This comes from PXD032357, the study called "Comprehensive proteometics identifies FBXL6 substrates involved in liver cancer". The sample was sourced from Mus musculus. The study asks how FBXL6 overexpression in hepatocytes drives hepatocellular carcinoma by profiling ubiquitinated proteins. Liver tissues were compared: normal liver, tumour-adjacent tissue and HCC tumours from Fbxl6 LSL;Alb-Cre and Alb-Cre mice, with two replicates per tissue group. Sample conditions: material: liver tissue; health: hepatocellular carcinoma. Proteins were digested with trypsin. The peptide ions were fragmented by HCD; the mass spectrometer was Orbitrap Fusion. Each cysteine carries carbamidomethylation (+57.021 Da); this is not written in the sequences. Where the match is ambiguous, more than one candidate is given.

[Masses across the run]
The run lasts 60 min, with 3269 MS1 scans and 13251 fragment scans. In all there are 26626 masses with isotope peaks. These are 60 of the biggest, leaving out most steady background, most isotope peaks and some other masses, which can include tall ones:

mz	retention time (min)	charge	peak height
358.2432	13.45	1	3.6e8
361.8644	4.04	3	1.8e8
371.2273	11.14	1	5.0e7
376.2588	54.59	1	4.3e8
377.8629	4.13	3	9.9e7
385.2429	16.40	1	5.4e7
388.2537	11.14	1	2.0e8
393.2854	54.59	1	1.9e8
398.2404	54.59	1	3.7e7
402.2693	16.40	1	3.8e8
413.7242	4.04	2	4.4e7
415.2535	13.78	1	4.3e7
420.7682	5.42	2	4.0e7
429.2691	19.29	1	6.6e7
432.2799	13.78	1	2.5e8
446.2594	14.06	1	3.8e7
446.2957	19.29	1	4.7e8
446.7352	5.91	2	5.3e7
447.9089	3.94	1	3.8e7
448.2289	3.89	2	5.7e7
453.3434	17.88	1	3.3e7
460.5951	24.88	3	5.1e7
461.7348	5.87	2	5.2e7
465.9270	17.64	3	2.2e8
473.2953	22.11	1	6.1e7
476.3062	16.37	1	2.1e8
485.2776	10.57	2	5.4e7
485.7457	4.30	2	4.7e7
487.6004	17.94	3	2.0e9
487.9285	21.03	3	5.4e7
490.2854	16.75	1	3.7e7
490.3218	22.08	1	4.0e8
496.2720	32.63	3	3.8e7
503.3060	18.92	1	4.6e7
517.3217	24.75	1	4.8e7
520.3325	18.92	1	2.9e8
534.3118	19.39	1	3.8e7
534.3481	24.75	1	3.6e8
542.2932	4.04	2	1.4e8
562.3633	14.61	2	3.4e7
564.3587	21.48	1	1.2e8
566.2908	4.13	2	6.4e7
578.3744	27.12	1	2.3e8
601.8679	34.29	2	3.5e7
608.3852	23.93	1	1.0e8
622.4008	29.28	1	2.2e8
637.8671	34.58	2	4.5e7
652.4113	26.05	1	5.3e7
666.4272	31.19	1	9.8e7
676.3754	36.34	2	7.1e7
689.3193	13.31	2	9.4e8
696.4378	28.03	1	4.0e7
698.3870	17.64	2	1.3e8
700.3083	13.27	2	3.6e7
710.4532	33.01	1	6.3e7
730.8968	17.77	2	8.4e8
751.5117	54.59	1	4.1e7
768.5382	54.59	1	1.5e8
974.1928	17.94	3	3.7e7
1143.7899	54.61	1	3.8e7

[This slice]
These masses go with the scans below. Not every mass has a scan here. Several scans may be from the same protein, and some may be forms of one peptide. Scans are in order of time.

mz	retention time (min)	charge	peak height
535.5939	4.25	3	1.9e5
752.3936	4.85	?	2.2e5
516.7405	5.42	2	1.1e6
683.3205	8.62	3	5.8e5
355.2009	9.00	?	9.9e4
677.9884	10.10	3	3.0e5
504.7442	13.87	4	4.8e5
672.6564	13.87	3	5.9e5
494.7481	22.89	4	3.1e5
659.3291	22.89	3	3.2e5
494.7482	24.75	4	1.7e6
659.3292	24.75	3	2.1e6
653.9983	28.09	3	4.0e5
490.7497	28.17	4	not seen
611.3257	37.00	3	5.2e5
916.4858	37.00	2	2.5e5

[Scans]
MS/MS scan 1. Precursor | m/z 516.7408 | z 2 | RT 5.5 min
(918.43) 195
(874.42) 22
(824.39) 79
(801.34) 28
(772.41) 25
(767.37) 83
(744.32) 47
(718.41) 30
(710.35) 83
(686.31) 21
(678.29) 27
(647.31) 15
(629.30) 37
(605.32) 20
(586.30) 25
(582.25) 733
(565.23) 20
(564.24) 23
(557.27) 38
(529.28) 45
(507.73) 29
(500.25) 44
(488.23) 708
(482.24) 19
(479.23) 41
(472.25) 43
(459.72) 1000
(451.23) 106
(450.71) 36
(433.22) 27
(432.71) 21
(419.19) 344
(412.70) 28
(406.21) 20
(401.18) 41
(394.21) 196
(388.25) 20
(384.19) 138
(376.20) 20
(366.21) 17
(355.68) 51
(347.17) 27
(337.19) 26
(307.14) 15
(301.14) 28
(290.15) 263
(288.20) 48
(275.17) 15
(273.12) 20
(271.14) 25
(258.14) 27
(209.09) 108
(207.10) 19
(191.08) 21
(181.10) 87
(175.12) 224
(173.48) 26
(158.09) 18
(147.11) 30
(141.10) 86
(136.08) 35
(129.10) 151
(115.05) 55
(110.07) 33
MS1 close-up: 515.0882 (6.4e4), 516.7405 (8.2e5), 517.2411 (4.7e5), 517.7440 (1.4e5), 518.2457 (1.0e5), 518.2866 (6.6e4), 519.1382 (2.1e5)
Likeliest peptide: [Gln->pyro-Glu]-QPK[GG]YEDR (confidence 0.99)
Ions assigned: 136.08 imm(Y), 158.09 y1-NH3, 175.12 y1, 181.10 a2, 191.08 b2-H2O, 209.09 b2, 273.12 y2-NH3, 290.15 y2, 401.18 y3-H2O, 412.70 y5²⁺, 419.19 y3, 433.22 b3-H2O, 451.23 b3, 507.73 prec-H2O²⁺, 564.24 y4-H2O, 565.23 y4-NH3, 582.25 y4, 824.39 y5

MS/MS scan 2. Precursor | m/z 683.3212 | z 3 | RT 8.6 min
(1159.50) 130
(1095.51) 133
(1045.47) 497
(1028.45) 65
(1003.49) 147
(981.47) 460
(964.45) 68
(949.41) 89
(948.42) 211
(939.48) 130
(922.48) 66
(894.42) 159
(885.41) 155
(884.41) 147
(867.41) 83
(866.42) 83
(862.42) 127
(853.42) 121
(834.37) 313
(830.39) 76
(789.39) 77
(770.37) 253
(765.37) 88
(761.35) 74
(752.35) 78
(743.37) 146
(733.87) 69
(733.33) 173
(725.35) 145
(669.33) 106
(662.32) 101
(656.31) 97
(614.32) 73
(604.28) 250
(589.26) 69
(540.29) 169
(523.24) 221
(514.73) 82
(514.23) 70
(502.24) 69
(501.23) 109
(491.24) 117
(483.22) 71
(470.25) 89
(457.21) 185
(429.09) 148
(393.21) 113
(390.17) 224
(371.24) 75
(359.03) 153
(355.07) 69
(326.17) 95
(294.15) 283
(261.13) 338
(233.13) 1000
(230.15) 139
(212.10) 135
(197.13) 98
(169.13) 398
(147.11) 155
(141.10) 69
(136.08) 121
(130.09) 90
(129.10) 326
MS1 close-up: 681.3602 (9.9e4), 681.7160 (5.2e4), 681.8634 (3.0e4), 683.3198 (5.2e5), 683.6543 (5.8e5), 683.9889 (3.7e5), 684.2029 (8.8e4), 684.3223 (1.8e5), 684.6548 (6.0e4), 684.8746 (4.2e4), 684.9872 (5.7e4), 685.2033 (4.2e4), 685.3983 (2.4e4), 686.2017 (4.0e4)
Likeliest peptide: M[Oxidation]LEEK[GG]KNPNTEFYM[Oxidation]K (confidence 0.65); alternatively M[Oxidation]LEEKK[GG]NPNTEFYM[Oxidation]K (confidence 0.35)
Ions assigned (best match): 129.10 y1-H2O, 130.09 y1-NH3, 136.08 imm(Y), 147.11 y1, 197.13 b2-CH4SO, 212.10 NP internal, 230.15 y2-CH4SO, 233.13 a2, 261.13 b2, 294.15 y2, 326.17 b3-CH4SO, 371.24 K[GG]K internal, 390.17 b3, 393.21 y3-CH4SO, 457.21 y3, 483.22 EEK[GG]-H2O internal, 491.24 y8-CH4SO²⁺, 501.23 EEK[GG] internal, 502.24 b7²⁺, 514.23 y8-H2O²⁺, 514.73 y8-NH3²⁺, 523.24 y8²⁺, 589.26 PNTEF internal, 604.28 y4, 614.32 EK[GG]KN internal, 669.33 y5-CH4SO, 733.33 y5, 761.35 b5, 765.37 y11²⁺, 770.37 y6-CH4SO, 834.37 y6, 862.42 y13-CH4SO²⁺, 884.41 y7-CH4SO, 885.41 y13-H2O²⁺, 894.42 y13²⁺, 939.48 b7-CH4SO, 948.42 y7, 981.47 y8-CH4SO, 1003.49 b7, 1028.45 y8-NH3, 1045.47 y8, 1095.51 y9-CH4SO, 1159.50 y9

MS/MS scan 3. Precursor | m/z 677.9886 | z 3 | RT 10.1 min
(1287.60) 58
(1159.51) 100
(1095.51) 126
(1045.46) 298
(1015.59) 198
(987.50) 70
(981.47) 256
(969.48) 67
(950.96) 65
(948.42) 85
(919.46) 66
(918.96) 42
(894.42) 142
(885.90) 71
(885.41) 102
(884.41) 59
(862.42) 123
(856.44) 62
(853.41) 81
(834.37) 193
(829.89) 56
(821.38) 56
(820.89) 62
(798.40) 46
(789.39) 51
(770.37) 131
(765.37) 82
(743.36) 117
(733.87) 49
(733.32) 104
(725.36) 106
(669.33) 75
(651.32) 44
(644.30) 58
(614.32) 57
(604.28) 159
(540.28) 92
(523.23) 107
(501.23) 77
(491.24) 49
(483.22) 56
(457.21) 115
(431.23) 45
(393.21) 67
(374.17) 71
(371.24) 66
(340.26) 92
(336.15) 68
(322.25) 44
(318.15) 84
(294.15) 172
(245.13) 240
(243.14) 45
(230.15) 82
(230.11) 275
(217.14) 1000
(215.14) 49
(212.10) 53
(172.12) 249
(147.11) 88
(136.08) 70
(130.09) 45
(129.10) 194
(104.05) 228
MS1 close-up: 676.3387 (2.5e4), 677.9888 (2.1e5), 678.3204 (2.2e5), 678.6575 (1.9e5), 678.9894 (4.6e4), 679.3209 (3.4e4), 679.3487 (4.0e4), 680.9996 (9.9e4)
Likeliest peptide: MLEEK[GG]KNPNTEFYM[Oxidation]K (confidence 0.98)
Ions assigned: 104.05 imm(M), 129.10 y1-H2O, 130.09 y1-NH3, 136.08 imm(Y), 147.11 y1, 212.10 NP internal, 217.14 a2, 230.15 y2-CH4SO, 245.13 b2, 294.15 y2, 371.24 K[GG]K internal, 374.17 b3, 393.21 y3-CH4SO, 457.21 y3, 491.24 y8-CH4SO²⁺, 523.23 y8²⁺, 540.28 y4-CH4SO, 604.28 y4, 614.32 EK[GG]KN internal, 644.30 y10²⁺, 733.32 y5, 765.37 y11²⁺, 770.37 y6-CH4SO, 820.89 y12-H2O²⁺, 821.38 y12-NH3²⁺, 829.89 y12²⁺, 834.37 y6, 862.42 y13-CH4SO²⁺, 884.41 y7-CH4SO, 885.41 y13-H2O²⁺, 885.90 y13-NH3²⁺, 894.42 y13²⁺, 918.96 y14-CH4SO²⁺, 948.42 y7, 950.96 y14²⁺, 969.48 b7-H2O, 981.47 y8-CH4SO, 987.50 b7, 1045.46 y8, 1095.51 y9-CH4SO, 1159.51 y9, 1287.60 y10

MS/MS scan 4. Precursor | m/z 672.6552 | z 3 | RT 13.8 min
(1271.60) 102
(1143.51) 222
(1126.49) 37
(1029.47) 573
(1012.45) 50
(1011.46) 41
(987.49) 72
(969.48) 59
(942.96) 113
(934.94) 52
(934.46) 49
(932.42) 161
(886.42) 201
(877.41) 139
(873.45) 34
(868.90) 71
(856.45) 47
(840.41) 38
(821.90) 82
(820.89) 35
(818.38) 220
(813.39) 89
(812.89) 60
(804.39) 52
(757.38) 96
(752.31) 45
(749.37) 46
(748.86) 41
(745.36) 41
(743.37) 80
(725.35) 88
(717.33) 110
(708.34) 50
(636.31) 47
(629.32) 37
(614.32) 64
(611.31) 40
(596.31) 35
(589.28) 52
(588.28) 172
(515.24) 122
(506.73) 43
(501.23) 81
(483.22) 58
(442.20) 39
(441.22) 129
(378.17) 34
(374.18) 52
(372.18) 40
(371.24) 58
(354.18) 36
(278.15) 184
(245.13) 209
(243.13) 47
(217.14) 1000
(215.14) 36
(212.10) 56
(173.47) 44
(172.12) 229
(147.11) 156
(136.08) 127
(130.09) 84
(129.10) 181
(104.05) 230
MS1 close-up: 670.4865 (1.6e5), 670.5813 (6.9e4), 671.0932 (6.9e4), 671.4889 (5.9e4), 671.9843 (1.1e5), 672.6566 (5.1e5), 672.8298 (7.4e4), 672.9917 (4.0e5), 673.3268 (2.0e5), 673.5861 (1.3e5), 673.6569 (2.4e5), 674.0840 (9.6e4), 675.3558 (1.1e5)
Against scan 3, the neutral mass is about 16.00 Da lighter. Shared peaks include scan 3's b2, b3, b7 and y1. Shifted by that mass: scan 3's y2 to 278.15, y3 to 441.22, y4 to 588.28, y5 to 717.33, y6 to 818.38.
Likeliest peptide: MLEEK[GG]KNPNTEFYMK (confidence 0.98)
Ions assigned: 104.05 imm(M), 129.10 y1-H2O, 130.09 y1-NH3, 136.08 imm(Y), 147.11 y1, 212.10 NP internal, 215.14 LE-CO internal, 217.14 a2, 243.13 LE internal, 245.13 b2, 278.15 y2, 371.24 K[GG]K internal, 374.18 b3, 378.17 TEF internal, 441.22 y3, 483.22 EEK[GG]-H2O internal, 501.23 EEK[GG] internal, 506.73 y8-NH3²⁺, 515.24 y8²⁺, 588.28 y4, 614.32 LEEK[GG] internal, 629.32 EEK[GG]K internal, 636.31 y10²⁺, 717.33 y5, 745.36 b5, 748.86 y11-NH3²⁺, 757.38 y11²⁺, 812.89 y12-H2O²⁺, 813.39 y12-NH3²⁺, 818.38 y6, 821.90 y12²⁺, 873.45 b6, 877.41 y13-H2O²⁺, 886.42 y13²⁺, 932.42 y7, 934.46 y14-NH3²⁺, 942.96 y14²⁺, 969.48 b7-H2O, 987.49 b7, 1011.46 y8-H2O, 1012.45 y8-NH3, 1029.47 y8, 1126.49 y9-NH3, 1143.51 y9, 1271.60 y10

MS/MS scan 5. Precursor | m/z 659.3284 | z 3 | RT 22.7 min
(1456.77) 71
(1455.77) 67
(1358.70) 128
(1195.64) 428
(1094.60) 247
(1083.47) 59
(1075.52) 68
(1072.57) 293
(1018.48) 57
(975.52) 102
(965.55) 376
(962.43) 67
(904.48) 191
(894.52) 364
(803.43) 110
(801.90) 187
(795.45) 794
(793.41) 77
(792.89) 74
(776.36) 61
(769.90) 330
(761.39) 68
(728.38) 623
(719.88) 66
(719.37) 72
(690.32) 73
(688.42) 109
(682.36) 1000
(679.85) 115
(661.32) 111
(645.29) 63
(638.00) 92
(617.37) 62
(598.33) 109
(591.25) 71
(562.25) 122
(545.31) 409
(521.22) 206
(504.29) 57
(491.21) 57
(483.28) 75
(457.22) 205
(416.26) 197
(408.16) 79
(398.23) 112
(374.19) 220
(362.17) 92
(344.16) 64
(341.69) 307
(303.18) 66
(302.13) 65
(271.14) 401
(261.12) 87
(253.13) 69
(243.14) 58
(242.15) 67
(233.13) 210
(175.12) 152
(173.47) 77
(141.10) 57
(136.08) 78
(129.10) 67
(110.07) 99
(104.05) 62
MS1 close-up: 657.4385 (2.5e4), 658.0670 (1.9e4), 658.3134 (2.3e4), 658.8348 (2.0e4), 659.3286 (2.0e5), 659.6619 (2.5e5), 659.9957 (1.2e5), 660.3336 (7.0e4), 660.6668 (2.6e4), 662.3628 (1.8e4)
Likeliest peptide: MK[GG]M[Oxidation]PYTEAVIHEIQR (confidence 0.99)
Ions assigned: 104.05 imm(M), 110.07 imm(H), 136.08 imm(Y), 175.12 y1, 233.13 PY-CO internal, 242.15 IQ internal, 261.12 PY internal, 302.13 TEA internal, 303.18 y2, 341.69 y5²⁺, 344.16 PYT-H2O internal, 362.17 PYT internal, 374.19 b2, 398.23 y6²⁺, 408.16 M[Oxidation]PY internal, 416.26 y3, 457.22 b3-CH4SO, 483.28 y8²⁺, 491.21 PYTE internal, 521.22 b3, 545.31 y4, 562.25 PYTEA internal, 598.33 y10²⁺, 638.00 prec-CH4SO³⁺, 661.32 PYTEAV internal, 679.85 y11²⁺, 682.36 y5, 728.38 y12²⁺, 769.90 y13-CH4SO²⁺, 792.89 y13-H2O²⁺, 795.45 y6, 801.90 y13²⁺, 894.52 y7, 965.55 y8, 1094.60 y9, 1195.64 y10, 1358.70 y11, 1455.77 y12, 1456.77 y12 13C

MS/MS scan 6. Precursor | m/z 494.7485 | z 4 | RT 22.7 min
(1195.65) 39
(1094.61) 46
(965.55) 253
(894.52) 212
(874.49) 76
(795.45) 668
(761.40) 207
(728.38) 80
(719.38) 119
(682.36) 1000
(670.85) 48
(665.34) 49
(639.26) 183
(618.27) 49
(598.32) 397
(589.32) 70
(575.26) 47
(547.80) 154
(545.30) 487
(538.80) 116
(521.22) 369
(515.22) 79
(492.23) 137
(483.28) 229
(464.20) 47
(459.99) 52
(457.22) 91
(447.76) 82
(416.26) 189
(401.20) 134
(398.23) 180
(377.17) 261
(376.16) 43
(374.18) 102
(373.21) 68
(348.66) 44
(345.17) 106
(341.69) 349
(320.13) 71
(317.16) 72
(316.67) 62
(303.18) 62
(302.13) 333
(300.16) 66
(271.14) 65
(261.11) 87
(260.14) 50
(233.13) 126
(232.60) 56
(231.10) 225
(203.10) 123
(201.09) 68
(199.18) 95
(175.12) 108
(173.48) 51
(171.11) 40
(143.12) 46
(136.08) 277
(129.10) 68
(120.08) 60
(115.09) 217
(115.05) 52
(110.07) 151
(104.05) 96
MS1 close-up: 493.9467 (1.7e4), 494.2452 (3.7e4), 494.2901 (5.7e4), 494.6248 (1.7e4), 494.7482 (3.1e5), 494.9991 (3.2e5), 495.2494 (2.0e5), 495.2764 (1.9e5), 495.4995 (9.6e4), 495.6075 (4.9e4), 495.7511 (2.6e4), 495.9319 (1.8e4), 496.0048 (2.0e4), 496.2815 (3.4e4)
Same neutral mass as scan 5, at another charge and at about the same time. Shared peaks include that scan's y6, y6²⁺, y7, y8, y8²⁺, y10, y10²⁺ and y12²⁺.
Likeliest peptide: MK[GG]M[Oxidation]PYTEAVIHEIQR (confidence 0.80); alternatively M[Oxidation]K[GG]MPYTEAVIHEIQR (confidence 0.20)
Ions assigned (best match): 104.05 imm(M), 110.07 imm(H), 136.08 imm(Y), 143.12 AV-CO internal, 171.11 AV internal, 175.12 y1, 201.09 EA internal, 203.10 TE-CO internal, 231.10 TE internal, 261.11 b3²⁺, 300.16 EAV internal, 302.13 TEA internal, 303.18 y2, 341.69 y5²⁺, 374.18 b2, 398.23 y6²⁺, 401.20 TEAV internal, 416.26 y3, 447.76 y7²⁺, 457.22 b3-CH4SO, 483.28 y8²⁺, 521.22 b3, 538.80 y9-H2O²⁺, 545.30 y4, 547.80 y9²⁺, 589.32 y10-H2O²⁺, 598.32 y10²⁺, 618.27 b4, 665.34 y5-NH3, 670.85 y11-H2O²⁺, 682.36 y5, 719.38 y12-H2O²⁺, 728.38 y12²⁺, 795.45 y6, 894.52 y7, 965.55 y8, 1195.65 y10

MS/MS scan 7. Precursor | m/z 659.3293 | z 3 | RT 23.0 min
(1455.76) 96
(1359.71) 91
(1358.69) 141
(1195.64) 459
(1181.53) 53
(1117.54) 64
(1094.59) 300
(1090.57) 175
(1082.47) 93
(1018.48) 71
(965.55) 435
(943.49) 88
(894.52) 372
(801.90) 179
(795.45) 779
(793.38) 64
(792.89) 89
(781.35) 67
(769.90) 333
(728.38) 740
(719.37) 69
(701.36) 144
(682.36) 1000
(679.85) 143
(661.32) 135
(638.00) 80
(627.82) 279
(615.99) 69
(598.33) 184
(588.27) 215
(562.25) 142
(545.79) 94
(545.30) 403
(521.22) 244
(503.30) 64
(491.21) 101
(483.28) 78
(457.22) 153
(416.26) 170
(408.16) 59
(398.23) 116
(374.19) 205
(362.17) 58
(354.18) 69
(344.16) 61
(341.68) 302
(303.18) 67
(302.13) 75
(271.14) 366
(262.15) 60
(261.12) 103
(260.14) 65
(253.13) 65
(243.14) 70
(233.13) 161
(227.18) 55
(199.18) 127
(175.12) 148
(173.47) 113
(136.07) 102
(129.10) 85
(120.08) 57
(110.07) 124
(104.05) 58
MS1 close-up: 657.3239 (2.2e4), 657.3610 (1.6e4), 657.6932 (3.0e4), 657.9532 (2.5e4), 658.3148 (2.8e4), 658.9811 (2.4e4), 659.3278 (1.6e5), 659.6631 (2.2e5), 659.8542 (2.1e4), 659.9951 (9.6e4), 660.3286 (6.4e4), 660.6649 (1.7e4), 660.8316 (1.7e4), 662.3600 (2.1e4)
The same precursor as scan 5 and at about the same time. The peaks in common include that scan's y8²⁺, y9, y10, y10²⁺, y11²⁺, y12, y12²⁺ and y13²⁺.
Likeliest peptide: MK[GG]M[Oxidation]PYTEAVIHEIQR (confidence 0.98)
Ions assigned: 104.05 imm(M), 110.07 imm(H), 136.07 imm(Y), 175.12 y1, 233.13 PY-CO internal, 261.12 PY internal, 302.13 TEA internal, 303.18 y2, 341.68 y5²⁺, 344.16 PYT-H2O internal, 362.17 PYT internal, 374.19 b2, 398.23 y6²⁺, 408.16 M[Oxidation]PY internal, 416.26 y3, 457.22 b3-CH4SO, 483.28 y8²⁺, 491.21 PYTE internal, 521.22 b3, 545.30 y4, 562.25 PYTEA internal, 598.33 y10²⁺, 638.00 prec-CH4SO³⁺, 661.32 PYTEAV internal, 679.85 y11²⁺, 682.36 y5, 719.37 y12-H2O²⁺, 728.38 y12²⁺, 769.90 y13-CH4SO²⁺, 792.89 y13-H2O²⁺, 793.38 y13-NH3²⁺, 795.45 y6, 801.90 y13²⁺, 894.52 y7, 965.55 y8, 1082.47 b8, 1094.59 y9, 1181.53 b9, 1195.64 y10, 1455.76 y12

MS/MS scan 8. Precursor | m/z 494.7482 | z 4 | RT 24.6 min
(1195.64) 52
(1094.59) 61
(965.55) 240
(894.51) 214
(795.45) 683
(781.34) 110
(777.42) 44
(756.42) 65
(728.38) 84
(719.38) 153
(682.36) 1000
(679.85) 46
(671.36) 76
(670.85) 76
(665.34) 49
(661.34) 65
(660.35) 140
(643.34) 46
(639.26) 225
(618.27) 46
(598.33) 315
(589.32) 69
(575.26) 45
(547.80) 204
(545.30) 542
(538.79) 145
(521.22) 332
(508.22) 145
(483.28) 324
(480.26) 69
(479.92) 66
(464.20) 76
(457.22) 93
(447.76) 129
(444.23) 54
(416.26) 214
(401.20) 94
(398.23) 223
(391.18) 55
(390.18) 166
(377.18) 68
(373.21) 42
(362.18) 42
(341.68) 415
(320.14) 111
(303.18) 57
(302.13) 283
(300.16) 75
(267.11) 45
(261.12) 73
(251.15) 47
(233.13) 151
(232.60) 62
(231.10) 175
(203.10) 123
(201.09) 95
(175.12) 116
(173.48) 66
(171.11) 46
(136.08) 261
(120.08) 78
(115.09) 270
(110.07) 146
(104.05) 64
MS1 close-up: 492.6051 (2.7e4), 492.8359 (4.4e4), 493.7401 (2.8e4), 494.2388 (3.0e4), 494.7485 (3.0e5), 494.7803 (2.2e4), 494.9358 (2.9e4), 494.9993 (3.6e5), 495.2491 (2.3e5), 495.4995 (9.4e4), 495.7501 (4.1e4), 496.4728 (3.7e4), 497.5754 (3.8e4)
Same neutral mass as scan 5, at another charge, but 2 min later. A modification may sit on another residue here, which would move the fragments between the two sites. Shared peaks include that scan's y7, y8, y8²⁺, y9, y10, y10²⁺, y11²⁺ and y12²⁺.
Likeliest peptide: M[Oxidation]K[GG]MPYTEAVIHEIQR (confidence 0.98)
Ions assigned: 104.05 imm(M), 110.07 imm(H), 136.08 imm(Y), 171.11 AV internal, 175.12 y1, 201.09 EA internal, 203.10 TE-CO internal, 231.10 TE internal, 251.15 IH internal, 261.12 b3²⁺, 267.11 HE internal, 300.16 EAV internal, 302.13 TEA internal, 303.18 y2, 341.68 y5²⁺, 390.18 b2, 398.23 y6²⁺, 401.20 TEAV internal, 416.26 y3, 447.76 y7²⁺, 457.22 b3-CH4SO, 483.28 y8²⁺, 521.22 b3, 538.79 y9-H2O²⁺, 545.30 y4, 547.80 y9²⁺, 589.32 y10-H2O²⁺, 598.33 y10²⁺, 618.27 b4, 665.34 y5-NH3, 670.85 y11-H2O²⁺, 679.85 y11²⁺, 682.36 y5, 719.38 y12-H2O²⁺, 728.38 y12²⁺, 781.34 b5, 795.45 y6, 894.51 y7, 965.55 y8, 1094.59 y9, 1195.64 y10

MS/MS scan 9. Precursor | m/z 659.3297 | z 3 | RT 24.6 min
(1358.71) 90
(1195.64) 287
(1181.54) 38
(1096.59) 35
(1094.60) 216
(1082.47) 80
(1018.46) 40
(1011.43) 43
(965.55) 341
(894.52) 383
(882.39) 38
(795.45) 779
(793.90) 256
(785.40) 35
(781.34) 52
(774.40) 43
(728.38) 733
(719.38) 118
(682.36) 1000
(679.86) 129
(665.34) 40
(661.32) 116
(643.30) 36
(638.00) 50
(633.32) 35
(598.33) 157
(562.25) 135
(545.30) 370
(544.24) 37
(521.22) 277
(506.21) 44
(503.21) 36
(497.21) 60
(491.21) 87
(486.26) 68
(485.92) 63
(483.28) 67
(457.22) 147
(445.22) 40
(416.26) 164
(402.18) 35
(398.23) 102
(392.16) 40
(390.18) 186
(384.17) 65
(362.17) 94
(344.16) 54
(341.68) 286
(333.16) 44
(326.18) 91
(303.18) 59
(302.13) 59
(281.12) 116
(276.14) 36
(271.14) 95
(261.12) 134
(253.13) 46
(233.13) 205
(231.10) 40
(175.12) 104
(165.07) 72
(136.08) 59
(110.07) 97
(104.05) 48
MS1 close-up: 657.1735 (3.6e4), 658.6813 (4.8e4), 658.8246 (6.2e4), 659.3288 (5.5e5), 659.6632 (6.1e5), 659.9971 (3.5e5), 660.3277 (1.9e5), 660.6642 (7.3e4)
The same precursor as scan 7, but 2 min later. A modification may sit on another residue here, which would move the fragments between the two sites. Shared peaks include scan 7's y7, y8, y8²⁺, y9, y10, y10²⁺, y11²⁺ and y12²⁺.
Likeliest peptide: M[Oxidation]K[GG]MPYTEAVIHEIQR (confidence 0.99)
Ions assigned: 104.05 imm(M), 110.07 imm(H), 136.08 imm(Y), 175.12 y1, 231.10 TE internal, 233.13 PY-CO internal, 261.12 PY internal, 302.13 TEA internal, 303.18 y2, 326.18 b2-CH4SO, 341.68 y5²⁺, 344.16 PYT-H2O internal, 362.17 PYT internal, 390.18 b2, 392.16 MPY internal, 398.23 y6²⁺, 416.26 y3, 457.22 b3-CH4SO, 483.28 y8²⁺, 485.92 y12³⁺, 486.26 y12³⁺ 13C, 491.21 PYTE internal, 497.21 b7-H2O²⁺, 503.21 b3-H2O, 506.21 b7²⁺, 521.22 b3, 545.30 y4, 562.25 PYTEA internal, 598.33 y10²⁺, 638.00 prec-CH4SO³⁺, 661.32 PYTEAV internal, 665.34 y5-NH3, 679.86 y11²⁺, 682.36 y5, 719.38 y12-H2O²⁺, 728.38 y12²⁺, 781.34 b5, 785.40 y13-NH3²⁺, 793.90 y13²⁺, 795.45 y6, 882.39 b6, 894.52 y7, 965.55 y8, 1011.43 b7, 1018.46 b8-CH4SO, 1082.47 b8, 1094.60 y9, 1181.54 b9, 1195.64 y10, 1358.71 y11

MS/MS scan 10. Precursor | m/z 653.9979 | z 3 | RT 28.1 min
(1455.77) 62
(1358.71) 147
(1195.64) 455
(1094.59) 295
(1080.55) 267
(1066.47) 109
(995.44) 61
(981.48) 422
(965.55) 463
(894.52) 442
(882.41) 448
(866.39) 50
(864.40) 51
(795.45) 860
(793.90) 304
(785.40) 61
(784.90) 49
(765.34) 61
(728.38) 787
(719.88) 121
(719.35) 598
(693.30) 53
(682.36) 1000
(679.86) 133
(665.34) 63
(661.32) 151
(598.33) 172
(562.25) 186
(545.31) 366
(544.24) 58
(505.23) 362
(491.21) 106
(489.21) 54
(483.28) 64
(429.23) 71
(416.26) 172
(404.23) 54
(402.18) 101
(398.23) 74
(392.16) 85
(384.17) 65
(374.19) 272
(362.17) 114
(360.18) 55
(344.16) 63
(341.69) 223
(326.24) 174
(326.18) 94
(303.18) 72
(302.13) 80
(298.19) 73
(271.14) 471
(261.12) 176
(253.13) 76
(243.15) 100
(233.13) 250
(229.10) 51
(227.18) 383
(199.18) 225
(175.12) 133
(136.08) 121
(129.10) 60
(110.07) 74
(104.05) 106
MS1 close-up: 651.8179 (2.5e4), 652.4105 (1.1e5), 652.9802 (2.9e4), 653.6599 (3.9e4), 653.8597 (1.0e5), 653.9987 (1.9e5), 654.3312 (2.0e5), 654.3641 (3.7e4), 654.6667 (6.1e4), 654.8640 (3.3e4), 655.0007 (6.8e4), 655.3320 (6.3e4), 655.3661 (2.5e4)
Compared with scan 5, this peptide measures about 15.99 Da lighter. Shared peaks include scan 5's y8²⁺, y9, y10, y10²⁺, y11, y11²⁺, y12 and y12²⁺. Shifted by that mass, divided by the ion's charge: scan 5's b3 to 505.23, y13²⁺ to 793.90.
Likeliest peptide: MK[GG]MPYTEAVIHEIQR (confidence 0.99)
Ions assigned: 104.05 imm(M), 110.07 imm(H), 136.08 imm(Y), 175.12 y1, 229.10 MP internal, 233.13 PY-CO internal, 261.12 PY internal, 302.13 TEA internal, 303.18 y2, 341.69 y5²⁺, 344.16 PYT-H2O internal, 362.17 PYT internal, 374.19 b2, 392.16 MPY internal, 398.23 y6²⁺, 416.26 y3, 483.28 y8²⁺, 489.21 b7-H2O²⁺, 491.21 PYTE internal, 505.23 b3, 545.31 y4, 562.25 PYTEA internal, 598.33 y10²⁺, 661.32 PYTEAV internal, 665.34 y5-NH3, 679.86 y11²⁺, 682.36 y5, 728.38 y12²⁺, 765.34 b5, 784.90 y13-H2O²⁺, 785.40 y13-H2O²⁺ 13C, 793.90 y13²⁺, 795.45 y6, 866.39 b6, 894.52 y7, 965.55 y8, 995.44 b7, 1066.47 b8, 1094.59 y9, 1195.64 y10, 1358.71 y11, 1455.77 y12

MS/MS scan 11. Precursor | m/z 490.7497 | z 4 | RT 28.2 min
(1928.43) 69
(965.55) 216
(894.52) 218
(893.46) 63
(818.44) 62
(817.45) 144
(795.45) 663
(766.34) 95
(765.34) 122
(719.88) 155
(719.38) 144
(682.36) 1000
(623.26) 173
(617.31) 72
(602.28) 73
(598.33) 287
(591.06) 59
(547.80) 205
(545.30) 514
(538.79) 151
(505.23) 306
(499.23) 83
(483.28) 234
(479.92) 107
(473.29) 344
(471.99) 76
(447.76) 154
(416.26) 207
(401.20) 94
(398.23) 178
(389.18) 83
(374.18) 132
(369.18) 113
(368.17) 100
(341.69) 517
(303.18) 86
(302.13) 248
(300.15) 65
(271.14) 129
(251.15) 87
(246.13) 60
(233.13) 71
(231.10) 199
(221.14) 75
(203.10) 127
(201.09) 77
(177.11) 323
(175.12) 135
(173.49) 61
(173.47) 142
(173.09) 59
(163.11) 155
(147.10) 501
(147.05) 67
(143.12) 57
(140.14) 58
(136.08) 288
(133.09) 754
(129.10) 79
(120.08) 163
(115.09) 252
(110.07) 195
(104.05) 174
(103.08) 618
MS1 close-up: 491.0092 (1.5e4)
The same neutral mass as scan 10, at another charge and at about the same time. Shared peaks include scan 10's y5, y5²⁺, y6, y6²⁺, y7, y8, y8²⁺ and y10²⁺.
Likeliest peptide: MK[GG]MPYTEAVIHEIQR (confidence 0.99)
Ions assigned: 104.05 imm(M), 110.07 imm(H), 136.08 imm(Y), 173.09 EA-CO internal, 175.12 y1, 201.09 EA internal, 203.10 TE-CO internal, 231.10 TE internal, 251.15 IH internal, 300.15 EAV internal, 302.13 TEA internal, 303.18 y2, 341.69 y5²⁺, 374.18 b2, 398.23 y6²⁺, 401.20 TEAV internal, 416.26 y3, 447.76 y7²⁺, 483.28 y8²⁺, 505.23 b3, 538.79 y9-H2O²⁺, 545.30 y4, 547.80 y9²⁺, 598.33 y10²⁺, 602.28 b4, 682.36 y5, 719.38 y12-H2O²⁺, 719.88 y12-H2O²⁺ 13C, 765.34 b5, 795.45 y6, 894.52 y7, 965.55 y8

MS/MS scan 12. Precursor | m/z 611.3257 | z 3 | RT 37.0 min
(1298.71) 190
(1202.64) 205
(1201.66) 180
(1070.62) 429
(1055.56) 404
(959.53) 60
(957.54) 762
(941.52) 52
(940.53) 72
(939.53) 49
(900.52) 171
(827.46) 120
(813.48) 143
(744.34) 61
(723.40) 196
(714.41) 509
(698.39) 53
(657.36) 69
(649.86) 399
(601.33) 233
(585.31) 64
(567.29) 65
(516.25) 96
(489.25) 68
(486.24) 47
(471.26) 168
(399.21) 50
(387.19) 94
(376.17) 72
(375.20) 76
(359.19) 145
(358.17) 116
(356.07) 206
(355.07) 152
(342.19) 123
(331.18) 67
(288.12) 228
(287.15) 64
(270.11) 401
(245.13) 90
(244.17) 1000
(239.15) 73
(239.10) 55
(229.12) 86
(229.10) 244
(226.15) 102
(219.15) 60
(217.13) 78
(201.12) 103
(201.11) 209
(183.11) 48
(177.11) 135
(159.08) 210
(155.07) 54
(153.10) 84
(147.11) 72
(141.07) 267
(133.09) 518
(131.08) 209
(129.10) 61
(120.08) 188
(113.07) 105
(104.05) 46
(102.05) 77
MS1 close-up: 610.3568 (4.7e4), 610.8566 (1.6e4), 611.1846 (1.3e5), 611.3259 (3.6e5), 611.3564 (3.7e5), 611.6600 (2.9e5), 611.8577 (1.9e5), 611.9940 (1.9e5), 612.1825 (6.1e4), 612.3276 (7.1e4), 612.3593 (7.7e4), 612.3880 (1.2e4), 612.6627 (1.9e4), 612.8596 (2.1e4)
Likeliest peptide: GTEVFPMLGSVLK[GG]DPK (confidence 0.99)
Ions assigned: 102.05 imm(E), 104.05 imm(M), 120.08 imm(F), 129.10 y1-H2O, 131.08 a2, 141.07 b2-H2O, 147.11 y1, 159.08 b2, 201.11 PM-CO internal, 201.12 EV-CO internal, 217.13 FP-CO internal, 226.15 y2-H2O, 229.10 PM internal, 229.12 EV internal, 244.17 y2, 245.13 FP internal, 270.11 b3-H2O, 288.12 b3, 342.19 PML internal, 358.17 K[GG]D internal, 359.19 y3, 387.19 b4, 399.21 PMLG internal, 471.26 LK[GG]D internal, 486.24 PMLGS internal, 489.25 FPML internal, 516.25 b5-H2O, 585.31 PMLGSV internal, 601.33 y4, 649.86 y11²⁺, 723.40 y12²⁺, 744.34 b7-H2O, 813.48 y6, 900.52 y7, 939.53 y8-H2O, 957.54 y8, 1070.62 y9, 1201.66 y10, 1298.71 y11

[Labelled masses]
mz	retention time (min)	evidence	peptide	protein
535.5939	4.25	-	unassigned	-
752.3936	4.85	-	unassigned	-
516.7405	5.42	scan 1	[Gln->pyro-Glu]-QPK[GG]YEDR	Cyp2a4 (or a close relative)
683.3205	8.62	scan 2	M[Oxidation]LEEK[GG]KNPNTEFYM[Oxidation]K (site uncertain)	Cyp2a4 (or a close relative)
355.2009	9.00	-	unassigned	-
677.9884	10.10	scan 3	MLEEK[GG]KNPNTEFYM[Oxidation]K	Cyp2a4 (or a close relative)
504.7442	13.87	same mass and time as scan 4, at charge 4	MLEEK[GG]KNPNTEFYMK	Cyp2a4 (or a close relative)
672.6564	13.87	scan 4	MLEEK[GG]KNPNTEFYMK	Cyp2a4 (or a close relative)
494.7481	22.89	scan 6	MK[GG]M[Oxidation]PYTEAVIHEIQR (site uncertain)	Cyp2a4 (or a close relative)
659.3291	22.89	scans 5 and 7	MK[GG]M[Oxidation]PYTEAVIHEIQR	Cyp2a4 (or a close relative)
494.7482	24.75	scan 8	M[Oxidation]K[GG]MPYTEAVIHEIQR	Cyp2a4 (or a close relative)
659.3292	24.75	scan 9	M[Oxidation]K[GG]MPYTEAVIHEIQR	Cyp2a4 (or a close relative)
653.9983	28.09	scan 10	MK[GG]MPYTEAVIHEIQR	Cyp2a4 (or a close relative)
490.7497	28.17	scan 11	MK[GG]MPYTEAVIHEIQR	Cyp2a4 (or a close relative)
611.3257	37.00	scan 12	GTEVFPMLGSVLK[GG]DPK	Cyp2a4 (or a close relative)
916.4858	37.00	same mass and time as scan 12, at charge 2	GTEVFPMLGSVLK[GG]DPK	Cyp2a4 (or a close relative)

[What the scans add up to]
- Scans 1, 2, 3, 4, 5, 6, 7, 8, 9, 10, 11 and 12: 4 peptides of Cytochrome P450 2A4 (Cyp2a4, P15392). These scans cover residues 275-289, 340-361 and 388-403 of its 494 residues. Each could also come from a close relative.